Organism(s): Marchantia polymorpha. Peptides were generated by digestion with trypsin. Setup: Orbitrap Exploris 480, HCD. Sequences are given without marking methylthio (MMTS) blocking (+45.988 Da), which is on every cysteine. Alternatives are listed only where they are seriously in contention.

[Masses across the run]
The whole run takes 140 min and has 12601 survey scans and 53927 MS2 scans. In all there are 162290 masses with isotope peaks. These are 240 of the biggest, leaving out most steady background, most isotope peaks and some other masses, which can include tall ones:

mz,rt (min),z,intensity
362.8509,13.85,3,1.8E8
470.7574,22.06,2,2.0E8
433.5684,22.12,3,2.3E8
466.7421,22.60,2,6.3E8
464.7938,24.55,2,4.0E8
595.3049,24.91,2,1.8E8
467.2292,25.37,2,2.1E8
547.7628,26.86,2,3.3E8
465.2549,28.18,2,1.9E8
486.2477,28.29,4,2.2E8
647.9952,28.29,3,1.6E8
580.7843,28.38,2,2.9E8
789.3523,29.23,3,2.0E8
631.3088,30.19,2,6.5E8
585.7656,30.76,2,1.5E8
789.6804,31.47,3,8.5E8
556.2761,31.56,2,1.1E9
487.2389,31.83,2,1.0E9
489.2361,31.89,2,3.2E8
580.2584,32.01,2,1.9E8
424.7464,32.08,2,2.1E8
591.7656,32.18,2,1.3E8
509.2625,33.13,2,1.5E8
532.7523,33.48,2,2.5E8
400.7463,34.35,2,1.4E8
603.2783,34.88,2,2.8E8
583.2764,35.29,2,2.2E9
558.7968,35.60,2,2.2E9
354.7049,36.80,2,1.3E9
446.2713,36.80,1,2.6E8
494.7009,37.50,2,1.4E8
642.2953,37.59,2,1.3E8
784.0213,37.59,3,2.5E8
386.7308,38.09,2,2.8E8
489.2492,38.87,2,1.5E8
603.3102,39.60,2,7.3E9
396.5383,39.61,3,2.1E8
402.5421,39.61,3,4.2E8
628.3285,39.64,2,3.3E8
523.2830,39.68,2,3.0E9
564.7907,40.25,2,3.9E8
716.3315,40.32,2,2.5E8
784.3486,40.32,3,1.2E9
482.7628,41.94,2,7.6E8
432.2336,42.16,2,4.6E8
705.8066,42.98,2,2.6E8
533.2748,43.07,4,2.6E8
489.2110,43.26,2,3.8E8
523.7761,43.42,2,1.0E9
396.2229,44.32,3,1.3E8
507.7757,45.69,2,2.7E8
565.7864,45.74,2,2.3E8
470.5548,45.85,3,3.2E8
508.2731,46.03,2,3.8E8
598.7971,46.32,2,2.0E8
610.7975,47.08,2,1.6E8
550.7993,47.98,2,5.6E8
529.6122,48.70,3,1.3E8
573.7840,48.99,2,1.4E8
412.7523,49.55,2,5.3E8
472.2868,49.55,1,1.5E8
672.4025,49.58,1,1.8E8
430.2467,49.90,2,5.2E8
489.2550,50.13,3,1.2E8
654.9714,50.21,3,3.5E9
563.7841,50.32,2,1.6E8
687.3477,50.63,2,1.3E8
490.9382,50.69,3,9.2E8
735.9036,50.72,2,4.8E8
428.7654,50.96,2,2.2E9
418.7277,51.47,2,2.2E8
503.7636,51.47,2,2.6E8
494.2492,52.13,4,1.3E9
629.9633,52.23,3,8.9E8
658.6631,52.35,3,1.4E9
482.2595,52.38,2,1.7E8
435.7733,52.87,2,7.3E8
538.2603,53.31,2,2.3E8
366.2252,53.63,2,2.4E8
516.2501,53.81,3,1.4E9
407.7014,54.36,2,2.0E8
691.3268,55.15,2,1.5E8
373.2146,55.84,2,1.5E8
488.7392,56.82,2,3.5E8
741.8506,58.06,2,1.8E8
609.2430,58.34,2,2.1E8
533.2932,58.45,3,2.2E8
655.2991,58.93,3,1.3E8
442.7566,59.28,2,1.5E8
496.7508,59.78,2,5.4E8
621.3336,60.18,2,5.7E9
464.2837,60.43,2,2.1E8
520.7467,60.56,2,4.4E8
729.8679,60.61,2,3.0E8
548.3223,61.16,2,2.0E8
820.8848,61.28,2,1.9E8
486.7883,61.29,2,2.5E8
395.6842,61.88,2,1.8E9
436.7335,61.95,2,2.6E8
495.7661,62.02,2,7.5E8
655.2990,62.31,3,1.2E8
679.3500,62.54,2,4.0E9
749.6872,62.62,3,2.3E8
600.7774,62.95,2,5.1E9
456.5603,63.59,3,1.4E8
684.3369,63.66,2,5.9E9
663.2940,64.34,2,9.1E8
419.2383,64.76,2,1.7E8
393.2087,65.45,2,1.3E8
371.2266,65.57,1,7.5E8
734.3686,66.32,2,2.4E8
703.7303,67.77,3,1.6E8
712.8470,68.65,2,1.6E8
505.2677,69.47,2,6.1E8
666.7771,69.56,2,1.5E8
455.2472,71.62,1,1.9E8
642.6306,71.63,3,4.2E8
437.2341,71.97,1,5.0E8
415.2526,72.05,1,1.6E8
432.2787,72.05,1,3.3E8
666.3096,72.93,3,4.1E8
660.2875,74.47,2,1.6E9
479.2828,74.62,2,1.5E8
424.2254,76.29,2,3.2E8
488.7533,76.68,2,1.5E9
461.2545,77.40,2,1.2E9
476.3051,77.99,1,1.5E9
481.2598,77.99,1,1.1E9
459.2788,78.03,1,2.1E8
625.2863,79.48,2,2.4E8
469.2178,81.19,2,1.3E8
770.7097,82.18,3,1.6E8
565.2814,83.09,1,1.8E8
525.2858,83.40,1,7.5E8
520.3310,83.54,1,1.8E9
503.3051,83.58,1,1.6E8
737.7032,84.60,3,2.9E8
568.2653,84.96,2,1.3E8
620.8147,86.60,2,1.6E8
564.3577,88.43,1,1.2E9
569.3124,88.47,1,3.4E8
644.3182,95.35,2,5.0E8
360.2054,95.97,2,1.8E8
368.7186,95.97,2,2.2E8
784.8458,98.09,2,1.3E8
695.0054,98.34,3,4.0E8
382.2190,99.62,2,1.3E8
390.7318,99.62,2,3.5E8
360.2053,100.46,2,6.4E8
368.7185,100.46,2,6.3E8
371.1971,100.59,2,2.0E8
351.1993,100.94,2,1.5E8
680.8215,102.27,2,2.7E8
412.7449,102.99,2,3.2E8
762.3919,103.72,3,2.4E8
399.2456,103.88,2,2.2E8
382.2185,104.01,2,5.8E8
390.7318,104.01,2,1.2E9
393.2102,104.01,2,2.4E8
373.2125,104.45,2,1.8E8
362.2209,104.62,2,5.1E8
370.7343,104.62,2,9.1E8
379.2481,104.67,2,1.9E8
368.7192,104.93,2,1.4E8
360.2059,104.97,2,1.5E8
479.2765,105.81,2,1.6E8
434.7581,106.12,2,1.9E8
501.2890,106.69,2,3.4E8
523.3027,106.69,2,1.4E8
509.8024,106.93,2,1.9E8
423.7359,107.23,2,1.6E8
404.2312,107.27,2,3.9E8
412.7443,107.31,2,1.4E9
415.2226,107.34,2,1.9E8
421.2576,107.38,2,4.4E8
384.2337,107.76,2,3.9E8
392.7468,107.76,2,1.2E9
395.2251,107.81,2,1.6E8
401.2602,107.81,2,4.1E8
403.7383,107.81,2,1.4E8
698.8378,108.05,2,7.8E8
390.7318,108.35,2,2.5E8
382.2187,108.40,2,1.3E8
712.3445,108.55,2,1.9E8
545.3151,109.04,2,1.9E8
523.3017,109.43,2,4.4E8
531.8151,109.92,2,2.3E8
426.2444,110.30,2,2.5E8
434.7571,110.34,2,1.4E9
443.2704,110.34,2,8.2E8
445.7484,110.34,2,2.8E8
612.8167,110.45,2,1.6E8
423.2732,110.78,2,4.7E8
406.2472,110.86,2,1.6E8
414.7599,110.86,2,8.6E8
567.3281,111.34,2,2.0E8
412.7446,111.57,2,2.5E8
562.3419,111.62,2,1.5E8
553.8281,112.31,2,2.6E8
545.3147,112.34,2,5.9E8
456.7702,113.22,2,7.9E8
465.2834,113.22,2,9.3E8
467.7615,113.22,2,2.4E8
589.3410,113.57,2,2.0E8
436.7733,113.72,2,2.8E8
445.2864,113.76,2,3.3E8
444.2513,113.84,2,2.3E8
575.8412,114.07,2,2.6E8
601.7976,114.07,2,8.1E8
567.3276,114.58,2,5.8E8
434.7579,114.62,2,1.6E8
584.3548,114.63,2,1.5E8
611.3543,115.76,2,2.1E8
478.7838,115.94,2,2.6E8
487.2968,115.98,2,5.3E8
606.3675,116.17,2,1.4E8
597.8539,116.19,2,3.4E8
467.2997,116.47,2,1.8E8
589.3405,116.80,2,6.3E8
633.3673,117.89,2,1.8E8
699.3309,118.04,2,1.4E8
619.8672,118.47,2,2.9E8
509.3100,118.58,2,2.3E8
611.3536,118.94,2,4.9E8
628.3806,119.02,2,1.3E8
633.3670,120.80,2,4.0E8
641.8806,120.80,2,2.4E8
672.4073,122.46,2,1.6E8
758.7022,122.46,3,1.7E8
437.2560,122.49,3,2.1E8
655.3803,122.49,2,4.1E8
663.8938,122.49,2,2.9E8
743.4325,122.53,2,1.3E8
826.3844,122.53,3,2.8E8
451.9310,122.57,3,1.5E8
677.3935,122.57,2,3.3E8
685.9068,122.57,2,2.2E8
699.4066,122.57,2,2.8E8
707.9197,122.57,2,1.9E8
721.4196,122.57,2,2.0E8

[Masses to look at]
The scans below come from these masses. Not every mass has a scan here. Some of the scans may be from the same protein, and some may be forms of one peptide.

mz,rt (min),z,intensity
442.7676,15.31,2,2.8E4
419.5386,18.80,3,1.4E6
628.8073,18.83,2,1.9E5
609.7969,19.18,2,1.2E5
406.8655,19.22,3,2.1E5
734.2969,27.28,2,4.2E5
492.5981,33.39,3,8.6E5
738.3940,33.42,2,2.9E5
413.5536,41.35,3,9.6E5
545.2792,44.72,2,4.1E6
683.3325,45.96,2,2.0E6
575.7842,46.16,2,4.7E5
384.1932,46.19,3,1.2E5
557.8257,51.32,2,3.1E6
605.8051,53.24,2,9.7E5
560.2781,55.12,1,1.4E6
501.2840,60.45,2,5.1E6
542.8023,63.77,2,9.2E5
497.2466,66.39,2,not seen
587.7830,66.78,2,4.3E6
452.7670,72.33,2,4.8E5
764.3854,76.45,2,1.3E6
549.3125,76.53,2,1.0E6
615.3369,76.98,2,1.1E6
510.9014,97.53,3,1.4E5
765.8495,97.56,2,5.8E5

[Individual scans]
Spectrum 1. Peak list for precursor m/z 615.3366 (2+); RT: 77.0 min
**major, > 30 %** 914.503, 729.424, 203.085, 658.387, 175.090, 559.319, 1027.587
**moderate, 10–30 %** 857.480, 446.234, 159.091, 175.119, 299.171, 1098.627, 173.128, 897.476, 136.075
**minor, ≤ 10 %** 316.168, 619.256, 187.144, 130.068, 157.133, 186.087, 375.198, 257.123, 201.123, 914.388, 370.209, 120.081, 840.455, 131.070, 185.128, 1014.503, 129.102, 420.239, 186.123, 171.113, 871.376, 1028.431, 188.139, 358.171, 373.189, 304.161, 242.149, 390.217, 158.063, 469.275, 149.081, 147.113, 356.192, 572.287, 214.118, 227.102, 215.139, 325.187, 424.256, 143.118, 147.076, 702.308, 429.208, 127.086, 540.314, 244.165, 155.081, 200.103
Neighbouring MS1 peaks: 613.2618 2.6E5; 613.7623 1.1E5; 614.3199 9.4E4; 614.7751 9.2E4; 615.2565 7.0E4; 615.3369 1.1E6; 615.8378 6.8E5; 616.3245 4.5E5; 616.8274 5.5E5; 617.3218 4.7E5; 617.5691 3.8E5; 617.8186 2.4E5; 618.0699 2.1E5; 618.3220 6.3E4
Hits:
1) MALGQAVLAAER | almost certain
Interpreted peaks: 143.12 is int LG-CO, 157.13 is int AL-CO, 171.11 is int LG, 175.09 is a2, 175.12 is y1, 185.13 is int AL, 186.09 is int GQ, 200.10 is int QA, 203.09 is b2, 242.15 is int ALG, 257.12 is int GQA, 299.17 is int LGQ, 304.16 is y2, 316.17 is b3, 356.19 is int GQAV, 358.17 is y3-NH3, 370.21 is int ALGQ, 373.19 is b4, 375.20 is y3, 420.24 is y8-H2O^2, 429.21 is y4-NH3, 446.23 is y4, 559.32 is y5, 572.29 is b6, 658.39 is y6, 729.42 is y7, 840.46 is y8-NH3, 857.48 is y8, 897.48 is y9-NH3, 914.50 is y9, 1027.59 is y10, 1098.63 is y11

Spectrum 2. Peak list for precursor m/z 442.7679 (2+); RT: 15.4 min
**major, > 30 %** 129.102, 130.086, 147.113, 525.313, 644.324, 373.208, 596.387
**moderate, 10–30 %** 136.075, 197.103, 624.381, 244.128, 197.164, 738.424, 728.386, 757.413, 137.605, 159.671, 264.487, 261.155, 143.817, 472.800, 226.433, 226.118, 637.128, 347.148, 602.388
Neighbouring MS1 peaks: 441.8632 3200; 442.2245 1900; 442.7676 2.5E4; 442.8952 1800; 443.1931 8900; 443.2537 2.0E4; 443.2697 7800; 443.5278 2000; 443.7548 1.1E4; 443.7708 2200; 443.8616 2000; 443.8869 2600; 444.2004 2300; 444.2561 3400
Hits:
1) KLPWVNK | about even
Interpreted peaks: 129.10 is y1-H2O, 130.09 is y1-NH3, 147.11 is y1, 244.13 is y2-NH3, 261.16 is y2, 525.31 is b4, 596.39 is a5, 624.38 is b5, 738.42 is b6

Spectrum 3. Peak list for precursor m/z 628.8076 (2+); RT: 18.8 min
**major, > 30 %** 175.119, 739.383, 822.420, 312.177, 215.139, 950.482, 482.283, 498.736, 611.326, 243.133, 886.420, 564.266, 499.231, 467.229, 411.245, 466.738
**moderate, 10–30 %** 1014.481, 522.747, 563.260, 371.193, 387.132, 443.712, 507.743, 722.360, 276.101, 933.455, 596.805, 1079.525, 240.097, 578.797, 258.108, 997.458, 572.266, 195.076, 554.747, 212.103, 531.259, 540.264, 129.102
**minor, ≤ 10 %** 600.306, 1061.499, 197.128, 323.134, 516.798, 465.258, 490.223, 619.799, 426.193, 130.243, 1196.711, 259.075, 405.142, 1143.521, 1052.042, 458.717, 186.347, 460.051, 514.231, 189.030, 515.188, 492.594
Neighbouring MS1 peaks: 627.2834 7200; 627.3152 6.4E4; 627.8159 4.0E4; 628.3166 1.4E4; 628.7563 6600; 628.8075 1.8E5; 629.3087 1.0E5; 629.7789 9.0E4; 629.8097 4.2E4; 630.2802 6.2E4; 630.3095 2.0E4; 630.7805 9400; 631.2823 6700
Hits:
1) IEQM(ox)QEAVHR | almost certain
Interpreted peaks: 175.12 is y1, 215.14 is a2, 240.10 is int EQ-H2O, 243.13 is b2, 258.11 is int EQ, 276.10 is int QM(ox), 312.18 is y2, 371.19 is b3, 387.13 is int EQM(ox)-H2O, 405.14 is int EQM(ox), 411.25 is y3, 443.71 is y7^2, 465.26 is y4-NH3, 482.28 is y4, 498.74 is y8-H2O^2, 499.23 is y8-NH3^2, 507.74 is y8^2, 540.26 is y9-CH4SO^2, 563.26 is y9-H2O^2, 572.27 is y9^2, 596.81 is prec-CH4SO^2, 611.33 is y5, 619.80 is prec-H2O^2, 722.36 is y6-NH3, 739.38 is y6, 822.42 is y7-CH4SO, 886.42 is y7, 950.48 is y8-CH4SO, 997.46 is y8-NH3, 1014.48 is y8, 1079.53 is y9-CH4SO, 1143.52 is y9

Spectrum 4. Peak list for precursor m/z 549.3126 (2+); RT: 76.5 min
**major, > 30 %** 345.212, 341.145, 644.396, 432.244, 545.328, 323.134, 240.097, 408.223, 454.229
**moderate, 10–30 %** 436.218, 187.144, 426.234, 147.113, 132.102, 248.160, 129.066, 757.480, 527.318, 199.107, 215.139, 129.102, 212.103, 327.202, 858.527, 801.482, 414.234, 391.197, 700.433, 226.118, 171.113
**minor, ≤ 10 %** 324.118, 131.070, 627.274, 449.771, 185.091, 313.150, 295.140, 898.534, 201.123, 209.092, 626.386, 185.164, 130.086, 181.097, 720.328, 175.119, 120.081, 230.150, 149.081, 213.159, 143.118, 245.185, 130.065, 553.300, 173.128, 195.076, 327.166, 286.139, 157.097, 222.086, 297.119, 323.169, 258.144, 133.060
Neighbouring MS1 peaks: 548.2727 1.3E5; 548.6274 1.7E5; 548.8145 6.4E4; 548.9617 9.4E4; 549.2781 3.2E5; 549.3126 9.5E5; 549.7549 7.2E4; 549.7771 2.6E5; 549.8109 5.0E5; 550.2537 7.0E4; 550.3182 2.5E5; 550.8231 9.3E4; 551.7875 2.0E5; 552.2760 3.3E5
Hits:
1) (pyro)-QQTLVLSPTK | almost certain
Interpreted peaks: 129.10 is y1-H2O, 130.09 is y1-NH3, 147.11 is y1, 157.10 is int SP-CO, 171.11 is int PT-CO, 173.13 is int LS-CO, 181.10 is int PT-H2O, 185.09 is int SP, 185.16 is int LV-CO, 187.14 is int TL-CO, 199.11 is int PT, 201.12 is int LS, 212.10 is a2, 213.16 is int LV, 215.14 is int TL, 222.09 is b2-H2O, 230.15 is y2-H2O, 240.10 is b2, 248.16 is y2, 286.14 is int SPT, 313.15 is a3, 323.13 is b3-H2O, 324.12 is b3-NH3, 327.20 is y3-H2O, 341.15 is b3, 345.21 is y3, 414.23 is y4-H2O, 426.23 is a4, 432.24 is y4, 436.22 is b4-H2O, 454.23 is b4, 527.32 is y5-H2O, 545.33 is y5, 553.30 is b5, 626.39 is y6-H2O, 644.40 is y6, 757.48 is y7, 858.53 is y8

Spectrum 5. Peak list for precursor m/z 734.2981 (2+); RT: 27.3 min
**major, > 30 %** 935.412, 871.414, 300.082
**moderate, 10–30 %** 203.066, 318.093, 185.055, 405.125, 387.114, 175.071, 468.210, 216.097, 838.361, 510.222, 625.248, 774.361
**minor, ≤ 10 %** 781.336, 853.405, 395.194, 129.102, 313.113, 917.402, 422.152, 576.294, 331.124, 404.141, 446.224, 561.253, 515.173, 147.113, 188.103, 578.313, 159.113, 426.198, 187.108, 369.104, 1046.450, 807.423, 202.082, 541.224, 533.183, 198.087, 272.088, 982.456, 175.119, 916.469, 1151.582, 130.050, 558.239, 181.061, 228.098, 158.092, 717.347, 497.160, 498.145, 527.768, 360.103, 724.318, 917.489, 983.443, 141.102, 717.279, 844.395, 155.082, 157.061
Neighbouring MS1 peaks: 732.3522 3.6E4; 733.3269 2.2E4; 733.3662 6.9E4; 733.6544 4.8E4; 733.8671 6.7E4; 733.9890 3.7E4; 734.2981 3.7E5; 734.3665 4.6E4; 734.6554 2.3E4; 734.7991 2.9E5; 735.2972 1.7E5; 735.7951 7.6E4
Hits:
1) DSDSQPGGVDDM(ox)TK | almost certain
Interpreted peaks: 129.10 is y1-H2O, 147.11 is y1, 155.08 is int PG, 175.07 is a2, 185.06 is b2-H2O, 188.10 is int SQ-CO, 198.09 is int SQ-H2O, 203.07 is b2, 216.10 is int SQ, 300.08 is b3-H2O, 313.11 is int DSQ-H2O, 318.09 is b3, 331.12 is int DSQ, 387.11 is b4-H2O, 395.19 is y3, 405.13 is b4, 426.20 is int PGGVD, 446.22 is y4-CH4SO, 468.21 is y9^2, 510.22 is y4, 515.17 is b5-H2O, 533.18 is b5, 541.22 is int PGGVDD, 561.25 is y5-CH4SO, 625.25 is y5, 724.32 is y6, 774.36 is y8-CH4SO, 781.34 is y7, 838.36 is y8, 871.41 is y9-CH4SO, 917.40 is y9-H2O, 935.41 is y9, 1046.45 is y10-NH3

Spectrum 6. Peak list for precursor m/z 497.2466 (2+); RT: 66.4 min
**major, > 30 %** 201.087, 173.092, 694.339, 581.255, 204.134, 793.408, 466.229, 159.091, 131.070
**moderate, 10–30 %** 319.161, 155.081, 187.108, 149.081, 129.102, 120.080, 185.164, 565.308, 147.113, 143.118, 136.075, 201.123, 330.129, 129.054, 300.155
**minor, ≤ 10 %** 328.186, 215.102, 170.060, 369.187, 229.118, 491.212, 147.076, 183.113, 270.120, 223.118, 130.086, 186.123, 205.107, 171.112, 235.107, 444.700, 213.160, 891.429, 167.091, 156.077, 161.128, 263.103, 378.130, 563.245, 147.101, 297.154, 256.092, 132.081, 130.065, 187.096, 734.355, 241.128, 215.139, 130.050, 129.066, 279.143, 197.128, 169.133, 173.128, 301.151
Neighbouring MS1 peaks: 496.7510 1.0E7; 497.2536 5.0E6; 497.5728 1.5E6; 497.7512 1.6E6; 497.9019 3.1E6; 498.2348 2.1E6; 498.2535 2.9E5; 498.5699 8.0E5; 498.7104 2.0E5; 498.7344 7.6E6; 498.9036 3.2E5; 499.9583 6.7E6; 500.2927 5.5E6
Hits:
1) AEVLDFDGK | almost certain
Interpreted peaks: 120.08 is imm. F, 129.10 is y1-H2O, 130.09 is y1-NH3, 147.11 is y1, 173.09 is a2, 185.16 is int VL-CO, 186.12 is y2-H2O, 187.11 is y2-NH3, 201.09 is b2, 201.12 is int EV-CO, 204.13 is y2, 213.16 is int VL, 229.12 is int EV, 235.11 is int DF-CO, 263.10 is int DF, 300.16 is b3, 301.15 is y3-H2O, 319.16 is y3, 328.19 is int VLD, 378.13 is int DFD, 466.23 is y4, 491.21 is int LDFD, 563.25 is y5-H2O, 581.26 is y5, 694.34 is y6, 793.41 is y7

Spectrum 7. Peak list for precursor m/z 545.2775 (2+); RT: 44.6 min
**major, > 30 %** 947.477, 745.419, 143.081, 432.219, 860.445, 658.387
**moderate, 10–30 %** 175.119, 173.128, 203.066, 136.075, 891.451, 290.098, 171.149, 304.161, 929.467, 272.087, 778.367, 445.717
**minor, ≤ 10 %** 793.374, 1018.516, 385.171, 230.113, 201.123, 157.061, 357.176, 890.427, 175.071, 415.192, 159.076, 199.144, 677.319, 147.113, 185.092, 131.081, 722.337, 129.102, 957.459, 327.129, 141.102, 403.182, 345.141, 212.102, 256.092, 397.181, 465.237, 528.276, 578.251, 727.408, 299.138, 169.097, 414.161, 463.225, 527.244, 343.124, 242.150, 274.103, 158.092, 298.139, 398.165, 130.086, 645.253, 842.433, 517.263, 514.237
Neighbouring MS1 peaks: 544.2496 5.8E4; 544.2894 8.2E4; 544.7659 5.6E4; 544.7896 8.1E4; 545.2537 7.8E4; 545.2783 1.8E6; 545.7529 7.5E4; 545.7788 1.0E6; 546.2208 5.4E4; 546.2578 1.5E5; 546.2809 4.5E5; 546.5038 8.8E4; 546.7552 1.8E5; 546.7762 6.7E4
Hits:
1) AASDSLIQER | almost certain
Interpreted peaks: 131.08 is int AS-CO, 143.08 is b2, 158.09 is y1-NH3, 159.08 is int AS, 173.13 is int SL-CO, 175.07 is int SD-CO, 175.12 is y1, 201.12 is int SL, 203.07 is int SD, 212.10 is b3-H2O, 230.11 is b3, 242.15 is int IQ, 256.09 is int ASD-H2O, 272.09 is int SDS-H2O, 274.10 is int ASD, 290.10 is int SDS, 304.16 is y2, 327.13 is b4-H2O, 345.14 is b4, 403.18 is int SDSL, 414.16 is b5-H2O, 415.19 is y3-NH3, 432.22 is y3, 465.24 is y8-H2O^2, 527.24 is b6-H2O, 528.28 is y4-NH3, 658.39 is y5, 727.41 is y6-H2O, 745.42 is y6, 842.43 is y7-H2O, 860.45 is y7, 929.47 is y8-H2O, 947.48 is y8, 1018.52 is y9

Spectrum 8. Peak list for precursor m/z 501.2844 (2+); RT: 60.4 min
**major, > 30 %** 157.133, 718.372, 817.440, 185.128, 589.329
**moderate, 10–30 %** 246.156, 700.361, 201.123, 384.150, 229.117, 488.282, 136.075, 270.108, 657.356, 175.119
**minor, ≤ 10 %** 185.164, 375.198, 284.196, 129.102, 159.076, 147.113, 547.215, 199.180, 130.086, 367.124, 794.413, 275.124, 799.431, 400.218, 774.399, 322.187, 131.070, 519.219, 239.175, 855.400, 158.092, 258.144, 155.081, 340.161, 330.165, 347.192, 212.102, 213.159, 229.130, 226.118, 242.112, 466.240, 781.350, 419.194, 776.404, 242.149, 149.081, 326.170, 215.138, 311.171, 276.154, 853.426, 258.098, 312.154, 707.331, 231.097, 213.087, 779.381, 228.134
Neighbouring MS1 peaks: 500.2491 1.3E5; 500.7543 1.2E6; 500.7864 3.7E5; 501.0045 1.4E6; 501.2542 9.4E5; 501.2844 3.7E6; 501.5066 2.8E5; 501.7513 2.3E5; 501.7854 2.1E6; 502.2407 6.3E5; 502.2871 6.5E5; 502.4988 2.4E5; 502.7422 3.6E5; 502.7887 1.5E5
Hits:
1) ALVETLEAR | almost certain
Interpreted peaks: 157.13 is a2, 158.09 is y1-NH3, 175.12 is y1, 185.13 is b2, 185.16 is int LV-CO, 201.12 is int VE-CO, 213.09 is int ET-H2O, 213.16 is int LV, 215.14 is int TL, 229.12 is int VE, 229.13 is y2-NH3, 231.10 is int ET, 246.16 is y2, 284.20 is b3, 312.15 is int VET-H2O, 330.17 is int VET, 375.20 is y3, 400.22 is y7-H2O^2, 488.28 is y4, 589.33 is y5, 700.36 is y6-H2O, 718.37 is y6, 799.43 is y7-H2O, 817.44 is y7

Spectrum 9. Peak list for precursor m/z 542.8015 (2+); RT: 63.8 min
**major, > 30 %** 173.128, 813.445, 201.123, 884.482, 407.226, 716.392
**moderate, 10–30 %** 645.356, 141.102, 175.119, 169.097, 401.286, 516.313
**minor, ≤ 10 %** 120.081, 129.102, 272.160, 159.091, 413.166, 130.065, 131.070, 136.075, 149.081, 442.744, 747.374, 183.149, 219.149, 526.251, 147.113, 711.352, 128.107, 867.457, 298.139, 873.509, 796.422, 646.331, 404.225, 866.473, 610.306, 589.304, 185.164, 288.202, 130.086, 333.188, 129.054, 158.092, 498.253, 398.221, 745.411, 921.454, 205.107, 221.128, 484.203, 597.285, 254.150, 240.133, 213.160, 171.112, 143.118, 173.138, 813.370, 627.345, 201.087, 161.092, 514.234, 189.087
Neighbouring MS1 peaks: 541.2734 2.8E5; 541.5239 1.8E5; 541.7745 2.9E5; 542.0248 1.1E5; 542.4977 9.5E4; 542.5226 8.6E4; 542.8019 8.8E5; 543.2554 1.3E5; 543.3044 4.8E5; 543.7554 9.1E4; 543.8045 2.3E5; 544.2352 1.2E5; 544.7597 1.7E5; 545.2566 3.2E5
Hits:
1) TVAPAEDILR | almost certain
Interpreted peaks: 141.10 is int AP-CO, 143.12 is int VA-CO, 158.09 is y1-NH3, 169.10 is int AP, 171.11 is int VA, 173.13 is a2, 175.12 is y1, 201.09 is int AE, 201.12 is b2, 240.13 is int APA, 254.15 is b3-H2O, 272.16 is b3, 288.20 is y2, 298.14 is int PAE, 398.22 is y7-H2O^2, 401.29 is y3, 407.23 is y7^2, 413.17 is int PAED, 442.74 is y8^2, 516.31 is y4, 526.25 is int PAEDI, 627.35 is y5-H2O, 645.36 is y5, 716.39 is y6, 796.42 is y7-NH3, 813.45 is y7, 866.47 is y8-H2O, 867.46 is y8-NH3, 884.48 is y8

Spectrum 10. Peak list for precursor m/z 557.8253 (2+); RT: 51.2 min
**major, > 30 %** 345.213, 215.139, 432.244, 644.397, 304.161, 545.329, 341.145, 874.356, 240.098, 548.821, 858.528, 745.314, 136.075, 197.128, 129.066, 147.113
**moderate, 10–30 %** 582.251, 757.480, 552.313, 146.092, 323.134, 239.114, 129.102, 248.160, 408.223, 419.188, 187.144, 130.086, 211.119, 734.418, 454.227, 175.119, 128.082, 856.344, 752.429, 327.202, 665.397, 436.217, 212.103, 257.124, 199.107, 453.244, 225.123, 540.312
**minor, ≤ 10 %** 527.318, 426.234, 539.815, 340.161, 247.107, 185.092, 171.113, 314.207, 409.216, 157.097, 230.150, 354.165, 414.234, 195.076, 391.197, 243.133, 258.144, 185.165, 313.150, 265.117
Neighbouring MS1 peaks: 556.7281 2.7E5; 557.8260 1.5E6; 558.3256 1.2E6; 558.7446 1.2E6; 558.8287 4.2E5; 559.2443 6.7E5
Compared with scan 4, the neutral mass is about 17.03 Da heavier. The peaks in common include scan 4's y1, y2, y3, y4, y5, y6, y7 and y8. Moved by the same mass: that scan's b2 to 257.12.
Hits:
1) QQTLVLSPTK | almost certain
Interpreted peaks: 129.10 is y1-H2O, 130.09 is y1-NH3, 147.11 is y1, 157.10 is int SP-CO, 171.11 is int PT-CO, 185.09 is int SP, 187.14 is int TL-CO, 197.13 is int TL-H2O, 199.11 is int PT, 215.14 is int TL, 230.15 is y2-H2O, 239.11 is b2-H2O, 240.10 is b2-NH3, 248.16 is y2, 257.12 is b2, 314.21 is int TLV, 327.20 is y3-H2O, 340.16 is b3-H2O, 341.15 is b3-NH3, 345.21 is y3, 414.23 is y4-H2O, 432.24 is y4, 453.24 is b4-H2O, 454.23 is b4-NH3, 527.32 is y5-H2O, 545.33 is y5, 548.82 is prec-H2O^2, 552.31 is b5-H2O, 644.40 is y6, 665.40 is b6-H2O, 752.43 is b7-H2O, 757.48 is y7, 858.53 is y8
Likely co-fragmented peptide: EIEYYDER [z=2] - 175.12 is y1, 243.13 is b2, 304.16 is y2, 419.19 is y3, 582.25 is y4, 745.31 is y5, 874.36 is y6

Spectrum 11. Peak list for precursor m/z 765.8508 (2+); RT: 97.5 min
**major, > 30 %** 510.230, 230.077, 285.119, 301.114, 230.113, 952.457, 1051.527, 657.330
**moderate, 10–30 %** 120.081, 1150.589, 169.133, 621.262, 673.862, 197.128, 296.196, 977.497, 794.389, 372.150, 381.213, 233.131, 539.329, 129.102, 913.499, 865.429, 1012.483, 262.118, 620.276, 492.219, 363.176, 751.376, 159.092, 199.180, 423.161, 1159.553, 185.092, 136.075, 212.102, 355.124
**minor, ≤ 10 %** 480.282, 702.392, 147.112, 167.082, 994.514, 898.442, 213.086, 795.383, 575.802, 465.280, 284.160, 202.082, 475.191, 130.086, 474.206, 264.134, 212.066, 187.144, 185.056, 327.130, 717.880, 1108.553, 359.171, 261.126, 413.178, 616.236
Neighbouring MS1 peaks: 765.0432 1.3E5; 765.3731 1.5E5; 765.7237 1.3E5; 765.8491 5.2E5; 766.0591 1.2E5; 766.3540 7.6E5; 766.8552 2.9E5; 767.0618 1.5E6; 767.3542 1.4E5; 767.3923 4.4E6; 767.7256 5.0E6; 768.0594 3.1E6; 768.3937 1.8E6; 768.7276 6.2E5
Hits:
1) DNAAFNFLQPQHE | almost certain
Interpreted peaks: 120.08 is imm. F, 202.08 is a2, 212.07 is b2-H2O, 230.08 is b2, 262.12 is int FN, 285.12 is y2, 301.11 is b3, 355.12 is b4-NH3, 363.18 is int PQH, 372.15 is b4, 413.18 is y3, 492.22 is y4-H2O, 510.23 is y4, 616.24 is b6-NH3, 620.28 is y5-H2O, 621.26 is y5-NH3, 751.38 is y6, 898.44 is y7, 1012.48 is y8, 1159.55 is y9

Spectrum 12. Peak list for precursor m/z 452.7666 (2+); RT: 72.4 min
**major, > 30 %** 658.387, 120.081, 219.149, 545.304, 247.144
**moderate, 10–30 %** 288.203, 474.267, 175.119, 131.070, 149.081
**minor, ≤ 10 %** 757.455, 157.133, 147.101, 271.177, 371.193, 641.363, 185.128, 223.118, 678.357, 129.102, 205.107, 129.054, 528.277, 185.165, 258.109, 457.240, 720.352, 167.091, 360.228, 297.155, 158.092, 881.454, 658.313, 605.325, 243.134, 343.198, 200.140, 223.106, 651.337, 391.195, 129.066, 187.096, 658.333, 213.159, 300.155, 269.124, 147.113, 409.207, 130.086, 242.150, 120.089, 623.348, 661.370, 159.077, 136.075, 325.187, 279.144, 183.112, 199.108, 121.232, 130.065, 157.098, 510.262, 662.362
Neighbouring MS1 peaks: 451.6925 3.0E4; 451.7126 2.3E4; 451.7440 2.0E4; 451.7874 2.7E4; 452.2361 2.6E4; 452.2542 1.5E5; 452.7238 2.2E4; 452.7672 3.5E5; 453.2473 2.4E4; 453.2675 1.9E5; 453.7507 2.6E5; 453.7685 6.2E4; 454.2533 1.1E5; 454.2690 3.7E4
Hits:
1) FVLAGELR | almost certain
Interpreted peaks: 120.08 is imm. F, 129.07 is int AG, 157.13 is int LA-CO, 158.09 is y1-NH3, 175.12 is y1, 185.13 is int LA, 185.17 is int VL-CO, 213.16 is int VL, 219.15 is a2, 242.15 is int LAG, 243.13 is int EL, 247.14 is b2, 258.11 is int AGE, 271.18 is y2-NH3, 288.20 is y2, 300.16 is int GEL, 360.23 is b3, 371.19 is int LAGE, 457.24 is y4-NH3, 474.27 is y4, 528.28 is y5-NH3, 545.30 is y5, 641.36 is y6-NH3, 658.39 is y6, 757.46 is y7

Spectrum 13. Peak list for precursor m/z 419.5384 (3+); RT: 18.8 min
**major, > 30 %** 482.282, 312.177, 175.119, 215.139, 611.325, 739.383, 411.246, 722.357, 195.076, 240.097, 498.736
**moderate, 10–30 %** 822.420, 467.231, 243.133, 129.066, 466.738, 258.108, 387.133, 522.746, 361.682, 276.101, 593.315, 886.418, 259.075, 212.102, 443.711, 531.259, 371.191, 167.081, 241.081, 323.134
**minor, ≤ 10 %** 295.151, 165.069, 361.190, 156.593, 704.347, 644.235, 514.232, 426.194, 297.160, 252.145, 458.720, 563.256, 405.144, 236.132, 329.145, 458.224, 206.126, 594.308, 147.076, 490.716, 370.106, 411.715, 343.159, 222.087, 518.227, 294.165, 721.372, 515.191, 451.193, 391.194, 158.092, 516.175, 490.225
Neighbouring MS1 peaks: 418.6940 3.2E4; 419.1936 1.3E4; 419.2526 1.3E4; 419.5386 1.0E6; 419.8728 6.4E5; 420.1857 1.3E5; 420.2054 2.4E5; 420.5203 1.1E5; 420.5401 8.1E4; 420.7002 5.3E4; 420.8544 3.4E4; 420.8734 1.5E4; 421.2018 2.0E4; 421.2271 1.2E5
Same neutral mass as scan 3, at another charge and at about the same time. The peaks in common include that scan's y1, y2, y3, y4, y5, y6, y7 and y7^2.
Hits:
1) IEQM(ox)QEAVHR | almost certain
Interpreted peaks: 156.59 is y2^2, 158.09 is y1-NH3, 175.12 is y1, 206.13 is y3^2, 215.14 is a2, 240.10 is int EQ-H2O, 243.13 is b2, 258.11 is int EQ, 276.10 is int QM(ox), 294.17 is y2-H2O, 295.15 is y2-NH3, 297.16 is y5-H2O^2, 312.18 is y2, 329.15 is int QEA, 361.19 is y6-H2O^2, 361.68 is y6-NH3^2, 371.19 is b3, 387.13 is int EQM(ox)-H2O, 405.14 is int EQM(ox), 411.25 is y3, 411.72 is y7-CH4SO^2, 443.71 is y7^2, 482.28 is y4, 498.74 is y8-H2O^2, 518.23 is b4, 563.26 is y9-H2O^2, 593.32 is y5-H2O, 611.33 is y5, 721.37 is y6-H2O, 722.36 is y6-NH3, 739.38 is y6, 822.42 is y7-CH4SO, 886.42 is y7

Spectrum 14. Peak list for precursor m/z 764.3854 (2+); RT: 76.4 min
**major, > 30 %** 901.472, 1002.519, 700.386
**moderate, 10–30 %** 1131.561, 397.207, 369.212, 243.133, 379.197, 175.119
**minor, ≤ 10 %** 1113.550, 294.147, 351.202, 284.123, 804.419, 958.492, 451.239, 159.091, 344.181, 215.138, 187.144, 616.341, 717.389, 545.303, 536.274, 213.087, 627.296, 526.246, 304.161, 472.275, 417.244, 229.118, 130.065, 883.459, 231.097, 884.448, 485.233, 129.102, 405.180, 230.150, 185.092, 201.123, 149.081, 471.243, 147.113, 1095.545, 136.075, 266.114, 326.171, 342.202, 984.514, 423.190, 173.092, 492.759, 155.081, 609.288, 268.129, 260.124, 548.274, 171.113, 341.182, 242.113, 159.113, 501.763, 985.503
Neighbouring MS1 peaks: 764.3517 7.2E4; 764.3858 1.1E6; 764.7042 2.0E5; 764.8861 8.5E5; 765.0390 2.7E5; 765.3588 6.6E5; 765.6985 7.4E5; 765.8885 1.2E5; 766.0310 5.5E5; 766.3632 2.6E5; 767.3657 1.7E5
Hits:
1) (pyro)-QATLETPSTAQIER | almost certain
Interpreted peaks: 155.08 is a2, 173.09 is int AT, 175.12 is y1, 185.09 is int PS, 187.14 is int TL-CO, 213.09 is int ET-H2O, 215.14 is int TL, 231.10 is int ET, 242.11 is int STA-H2O, 243.13 is int LE, 260.12 is int STA, 266.11 is b3-H2O, 284.12 is b3, 304.16 is y2, 326.17 is int TLE-H2O, 344.18 is int TLE, 369.21 is a4, 379.20 is b4-H2O, 397.21 is b4, 417.24 is y3, 451.24 is y8^2, 485.23 is int PSTAQ, 492.76 is y9-H2O^2, 501.76 is y9^2, 526.25 is b5, 545.30 is y4, 609.29 is b6-H2O, 616.34 is y5, 627.30 is b6, 717.39 is y6, 804.42 is y7, 883.46 is y8-H2O, 884.45 is y8-NH3, 901.47 is y8, 984.51 is y9-H2O, 1002.52 is y9, 1113.55 is y10-H2O, 1131.56 is y10

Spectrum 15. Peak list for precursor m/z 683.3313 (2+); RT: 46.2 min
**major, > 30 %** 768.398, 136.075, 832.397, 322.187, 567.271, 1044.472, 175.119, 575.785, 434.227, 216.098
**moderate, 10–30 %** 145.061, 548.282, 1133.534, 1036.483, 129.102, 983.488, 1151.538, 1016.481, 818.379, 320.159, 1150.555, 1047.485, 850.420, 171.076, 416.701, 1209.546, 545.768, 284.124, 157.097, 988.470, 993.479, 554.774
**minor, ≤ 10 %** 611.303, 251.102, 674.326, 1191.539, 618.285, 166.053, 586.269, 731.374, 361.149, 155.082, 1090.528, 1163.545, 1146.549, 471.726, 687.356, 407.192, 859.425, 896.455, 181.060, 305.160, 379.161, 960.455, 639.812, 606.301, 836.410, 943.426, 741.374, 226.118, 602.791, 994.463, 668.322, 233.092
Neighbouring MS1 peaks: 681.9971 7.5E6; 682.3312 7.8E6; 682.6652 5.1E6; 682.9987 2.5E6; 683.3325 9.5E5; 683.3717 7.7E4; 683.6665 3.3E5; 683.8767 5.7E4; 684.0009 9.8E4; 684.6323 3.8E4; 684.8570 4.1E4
Hits:
1) SGAPGEYRPEFR | almost certain
Interpreted peaks: 136.08 is imm. Y, 145.06 is b2, 155.08 is int PG, 175.12 is y1, 216.10 is b3, 226.12 is int GAP, 284.12 is int PGE, 305.16 is y2-NH3, 322.19 is y2, 434.23 is y6^2, 548.28 is y4, 567.27 is y9-NH3^2, 575.79 is y9^2, 602.79 is y10-NH3^2, 611.30 is y10^2, 639.81 is y11^2, 674.33 is prec-H2O^2, 687.36 is y5-NH3, 818.38 is b8, 850.42 is y6-NH3, 1016.48 is a10, 1036.48 is y8-NH3, 1044.47 is b10, 1133.53 is y9-NH3, 1150.56 is y9, 1163.55 is a11, 1191.54 is b11

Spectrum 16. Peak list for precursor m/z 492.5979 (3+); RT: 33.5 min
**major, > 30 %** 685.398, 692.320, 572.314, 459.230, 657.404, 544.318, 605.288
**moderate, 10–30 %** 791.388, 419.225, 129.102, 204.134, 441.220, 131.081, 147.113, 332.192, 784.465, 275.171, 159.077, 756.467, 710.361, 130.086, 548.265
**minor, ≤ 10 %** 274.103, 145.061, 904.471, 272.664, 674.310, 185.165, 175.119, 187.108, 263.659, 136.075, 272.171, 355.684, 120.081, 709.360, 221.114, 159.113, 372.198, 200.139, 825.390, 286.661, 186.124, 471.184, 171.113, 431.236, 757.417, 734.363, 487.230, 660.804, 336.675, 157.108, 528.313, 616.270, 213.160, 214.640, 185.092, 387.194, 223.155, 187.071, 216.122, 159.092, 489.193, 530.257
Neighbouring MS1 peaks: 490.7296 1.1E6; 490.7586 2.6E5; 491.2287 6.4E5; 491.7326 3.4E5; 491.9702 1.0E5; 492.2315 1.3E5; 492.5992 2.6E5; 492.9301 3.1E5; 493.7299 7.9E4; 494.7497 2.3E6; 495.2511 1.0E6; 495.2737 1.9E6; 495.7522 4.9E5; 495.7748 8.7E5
Hits:
1) RSQSILVSGESGAGK | almost certain
Interpreted peaks: 129.10 is y1-H2O, 130.09 is y1-NH3, 145.06 is int SG, 147.11 is y1, 159.08 is int GE-CO, 185.17 is int LV-CO, 186.12 is y2-H2O, 187.07 is int GE, 187.11 is y2-NH3, 204.13 is y2, 213.16 is int LV, 221.11 is b4-H2O^2, 274.10 is int SGE, 275.17 is y3, 286.66 is b5^2, 332.19 is y4, 372.20 is b3, 387.19 is y9-H2O^2, 419.23 is y5, 431.24 is a4, 441.22 is b4-H2O, 459.23 is b4, 530.26 is y6-H2O, 544.32 is a5, 548.27 is y6, 572.31 is b5, 605.29 is y7, 657.40 is a6, 674.31 is y8-H2O, 685.40 is b6, 692.32 is y8, 756.47 is a7, 784.47 is b7, 791.39 is y9, 904.47 is y10

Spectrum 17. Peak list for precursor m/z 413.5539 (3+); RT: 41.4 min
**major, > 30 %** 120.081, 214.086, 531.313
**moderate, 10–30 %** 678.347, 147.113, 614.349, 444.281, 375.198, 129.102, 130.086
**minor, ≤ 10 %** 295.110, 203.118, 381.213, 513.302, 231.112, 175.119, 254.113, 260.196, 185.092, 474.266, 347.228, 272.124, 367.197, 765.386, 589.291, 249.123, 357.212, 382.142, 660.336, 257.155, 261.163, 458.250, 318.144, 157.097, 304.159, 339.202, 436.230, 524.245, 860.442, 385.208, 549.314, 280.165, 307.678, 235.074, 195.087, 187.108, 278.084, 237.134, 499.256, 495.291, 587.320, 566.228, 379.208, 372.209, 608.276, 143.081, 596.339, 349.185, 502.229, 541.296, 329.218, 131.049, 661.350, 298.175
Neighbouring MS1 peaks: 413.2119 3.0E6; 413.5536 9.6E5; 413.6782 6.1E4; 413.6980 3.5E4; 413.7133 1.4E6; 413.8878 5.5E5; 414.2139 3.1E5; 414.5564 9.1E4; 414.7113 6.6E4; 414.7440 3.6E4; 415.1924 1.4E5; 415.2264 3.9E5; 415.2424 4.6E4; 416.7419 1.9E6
Hits:
1) AAVHGLTDVAER | almost certain
Interpreted peaks: 143.08 is b2, 175.12 is y1, 304.16 is y2, 375.20 is y3, 379.21 is b4, 436.23 is b5, 474.27 is y4, 499.26 is y9^2, 549.31 is b6, 589.29 is y5, 765.39 is b8, 860.44 is y8

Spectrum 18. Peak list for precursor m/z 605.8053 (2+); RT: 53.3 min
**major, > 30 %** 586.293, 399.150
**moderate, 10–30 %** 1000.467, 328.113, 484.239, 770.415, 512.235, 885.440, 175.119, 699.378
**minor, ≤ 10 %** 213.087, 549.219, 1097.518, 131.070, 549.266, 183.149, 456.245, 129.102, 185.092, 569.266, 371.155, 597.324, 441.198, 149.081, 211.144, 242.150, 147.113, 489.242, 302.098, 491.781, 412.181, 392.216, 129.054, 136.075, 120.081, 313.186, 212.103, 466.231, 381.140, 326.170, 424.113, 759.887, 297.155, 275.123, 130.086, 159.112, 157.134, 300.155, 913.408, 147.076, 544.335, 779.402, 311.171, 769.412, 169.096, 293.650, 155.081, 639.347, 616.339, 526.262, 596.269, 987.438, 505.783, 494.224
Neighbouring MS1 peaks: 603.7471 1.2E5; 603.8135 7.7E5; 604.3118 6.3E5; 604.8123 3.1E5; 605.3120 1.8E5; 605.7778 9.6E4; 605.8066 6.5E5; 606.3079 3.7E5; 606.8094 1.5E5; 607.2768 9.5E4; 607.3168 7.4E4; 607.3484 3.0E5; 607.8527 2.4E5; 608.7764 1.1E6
Hits:
1) LPDDAIPAQDR | almost certain
Interpreted peaks: 169.10 is int PA, 175.12 is y1, 183.15 is a2, 185.09 is int PD-CO, 211.14 is b2, 213.09 is int PD, 293.65 is y5^2, 297.16 is int PAQ, 300.16 is int DAI, 302.10 is int DDA, 326.17 is b3, 328.11 is int PDD, 399.15 is int PDDA, 412.18 is int PAQD, 441.20 is b4, 484.24 is a5, 489.24 is y4, 494.22 is b5-H2O, 512.24 is b5, 549.27 is y10^2, 569.27 is y5-NH3, 586.29 is y5, 699.38 is y6, 770.42 is y7, 885.44 is y8, 1000.47 is y9, 1097.52 is y10

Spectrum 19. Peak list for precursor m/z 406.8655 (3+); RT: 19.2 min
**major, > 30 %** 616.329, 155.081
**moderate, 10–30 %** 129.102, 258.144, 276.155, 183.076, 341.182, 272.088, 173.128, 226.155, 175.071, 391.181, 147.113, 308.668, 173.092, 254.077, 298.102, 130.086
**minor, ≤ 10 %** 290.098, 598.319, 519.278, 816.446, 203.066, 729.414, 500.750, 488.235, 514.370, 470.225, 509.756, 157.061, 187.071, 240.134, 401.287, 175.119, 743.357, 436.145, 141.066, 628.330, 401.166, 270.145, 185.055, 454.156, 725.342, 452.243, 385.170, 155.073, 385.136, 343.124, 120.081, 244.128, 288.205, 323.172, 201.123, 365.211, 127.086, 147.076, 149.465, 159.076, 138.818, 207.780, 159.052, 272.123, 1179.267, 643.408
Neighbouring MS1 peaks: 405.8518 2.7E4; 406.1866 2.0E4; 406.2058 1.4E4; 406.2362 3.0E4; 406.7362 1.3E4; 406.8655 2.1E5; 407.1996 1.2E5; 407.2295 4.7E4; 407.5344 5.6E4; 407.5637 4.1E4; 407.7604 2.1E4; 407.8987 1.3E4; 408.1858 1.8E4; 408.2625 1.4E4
Hits:
1) EADSSIPKDEK | almost certain
Interpreted peaks: 129.10 is y1-H2O, 130.09 is y1-NH3, 147.08 is int SS-CO, 147.11 is y1, 157.06 is int SS-H2O, 159.08 is int AD-CO, 173.09 is a2, 173.13 is int SI-CO, 175.07 is int SS, 183.08 is b2-H2O, 185.06 is int DS-H2O, 187.07 is int AD, 201.12 is int SI, 203.07 is int DS, 226.16 is int PK, 244.13 is int KD, 258.14 is y2-H2O, 272.09 is int DSS-H2O, 276.16 is y2, 290.10 is int DSS, 298.10 is b3-H2O, 308.67 is y5^2, 341.18 is int PKD, 365.21 is y6^2, 385.14 is b4-H2O, 391.18 is y3, 452.24 is y8^2, 470.23 is int PKDE, 500.75 is y9-H2O^2, 509.76 is y9^2, 519.28 is y4, 598.32 is y5-H2O, 616.33 is y5, 729.41 is y6, 816.45 is y7

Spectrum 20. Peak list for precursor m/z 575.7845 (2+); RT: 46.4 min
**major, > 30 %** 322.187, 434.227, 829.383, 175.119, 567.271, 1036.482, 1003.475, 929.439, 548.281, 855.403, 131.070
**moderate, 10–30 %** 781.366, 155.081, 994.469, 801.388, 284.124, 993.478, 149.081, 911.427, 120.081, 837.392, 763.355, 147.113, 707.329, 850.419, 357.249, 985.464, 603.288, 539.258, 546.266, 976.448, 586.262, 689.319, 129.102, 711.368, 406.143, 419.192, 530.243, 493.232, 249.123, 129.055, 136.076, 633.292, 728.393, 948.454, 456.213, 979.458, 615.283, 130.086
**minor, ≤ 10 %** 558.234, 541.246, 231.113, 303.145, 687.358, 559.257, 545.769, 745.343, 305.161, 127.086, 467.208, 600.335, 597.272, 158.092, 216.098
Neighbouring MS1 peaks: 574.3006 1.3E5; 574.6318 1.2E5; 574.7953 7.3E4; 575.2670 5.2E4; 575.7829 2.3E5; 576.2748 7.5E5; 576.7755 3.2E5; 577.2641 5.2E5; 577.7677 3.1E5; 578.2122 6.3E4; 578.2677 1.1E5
Relative to scan 15, this peptide measures about 215.09 Da lighter. Recurring here: that scan's y1, y2, y4 and y6^2. Moved by the same mass: scan 15's b8 to 603.29 (b5 here), b10 to 829.38 (b7 here), b11 to 976.45 (b8 here).
Hits:
1) PGEYRPEFR | almost certain
Interpreted peaks: 120.08 is imm. F, 127.09 is a2, 136.08 is imm. Y, 155.08 is b2, 158.09 is y1-NH3, 175.12 is y1, 284.12 is b3, 305.16 is y2-NH3, 322.19 is y2, 434.23 is y6^2, 546.27 is int EYRP, 548.28 is y4, 567.27 is prec-NH3^2, 586.26 is b5-NH3, 603.29 is b5, 687.36 is y5-NH3, 801.39 is a7, 829.38 is b7, 850.42 is y6-NH3, 948.45 is a8, 976.45 is b8, 979.46 is y7-NH3, 1036.48 is y8-NH3

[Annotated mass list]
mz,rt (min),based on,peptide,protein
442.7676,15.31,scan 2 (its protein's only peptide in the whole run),KLPWVNK (only a guess),"ycf2, if the peptide is right (rests on one peptide)"
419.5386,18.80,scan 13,IEQM(ox)QEAVHR,Uncharacterized protein (A0A2R6XJF7)
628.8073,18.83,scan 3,IEQM(ox)QEAVHR,Uncharacterized protein (A0A2R6XJF7)
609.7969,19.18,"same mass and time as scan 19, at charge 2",EADSSIPKDEK,Uncharacterized protein (A0A2R6XJF7)
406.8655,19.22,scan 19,EADSSIPKDEK,Uncharacterized protein (A0A2R6XJF7)
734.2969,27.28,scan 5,DSDSQPGGVDDM(ox)TK,Uncharacterized protein (A0A2R6XJF7)
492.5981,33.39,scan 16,RSQSILVSGESGAGK,Uncharacterized protein (A0A2R6XJF7)
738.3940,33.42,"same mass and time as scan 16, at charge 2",RSQSILVSGESGAGK,Uncharacterized protein (A0A2R6XJF7)
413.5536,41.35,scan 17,AAVHGLTDVAER,Coatomer subunit alpha (A0A176WJ72)
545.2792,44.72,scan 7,AASDSLIQER,Uncharacterized protein (A0A2R6XJF7)
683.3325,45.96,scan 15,SGAPGEYRPEFR,Plectin/eS10 N-terminal domain-containing protein (A0A176WA08)
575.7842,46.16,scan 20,PGEYRPEFR,Plectin/eS10 N-terminal domain-containing protein (A0A176WA08)
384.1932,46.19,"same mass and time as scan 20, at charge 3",PGEYRPEFR,Plectin/eS10 N-terminal domain-containing protein (A0A176WA08)
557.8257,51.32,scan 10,QQTLVLSPTK,Uncharacterized protein (A0A2R6XJF7)
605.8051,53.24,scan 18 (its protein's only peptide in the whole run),LPDDAIPAQDR,Cytochrome b5 heme-binding domain-containing protein (A0A176W6Z5) (rests on one peptide)
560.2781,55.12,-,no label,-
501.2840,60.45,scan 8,ALVETLEAR,Uncharacterized protein (A0A2R6XJF7)
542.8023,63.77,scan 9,TVAPAEDILR,Coatomer subunit alpha (A0A176WJ72)
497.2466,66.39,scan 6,AEVLDFDGK,Uncharacterized protein (A0A2R6XJF7)
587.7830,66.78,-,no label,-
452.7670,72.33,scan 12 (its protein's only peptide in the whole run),FVLAGELR,DNA/RNA-binding domain-containing protein (A0A176W884) (rests on one peptide)
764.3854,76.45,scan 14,(pyro)-QATLETPSTAQIER,Uncharacterized protein (A0A2R6XJF7)
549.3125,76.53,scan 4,(pyro)-QQTLVLSPTK,Uncharacterized protein (A0A2R6XJF7)
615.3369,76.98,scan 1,MALGQAVLAAER,Uncharacterized protein (A0A2R6XJF7)
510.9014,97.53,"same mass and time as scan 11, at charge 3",DNAAFNFLQPQHE,Uncharacterized protein (A0A2R6XJF7)
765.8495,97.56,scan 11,DNAAFNFLQPQHE,Uncharacterized protein (A0A2R6XJF7)

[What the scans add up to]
- Scans 1, 3, 4, 5, 6, 7, 8, 10, 11, 13, 14, 16 and 19: 11 peptides of Uncharacterized protein (MARPO_0012s0190, A0A2R6XJF7). These scans cover residues 24-32, 55-68, 147-161, 337-347, 938-947, 952-963, 986-994, 1026-1035, 1052-1061, 1088-1101 and 1524-1536 of its 1836 residues.
- Scans 9 and 17: 2 peptides of Coatomer subunit alpha (AXG93_3671s1210, A0A176WJ72). These scans cover residues 171-180 and 765-776 of its 1264 residues.
- Scans 15 and 20: 2 peptides of Plectin/eS10 N-terminal domain-containing protein (AXG93_773s1910, A0A176WA08). These scans cover residues 160-171 of its 204 residues.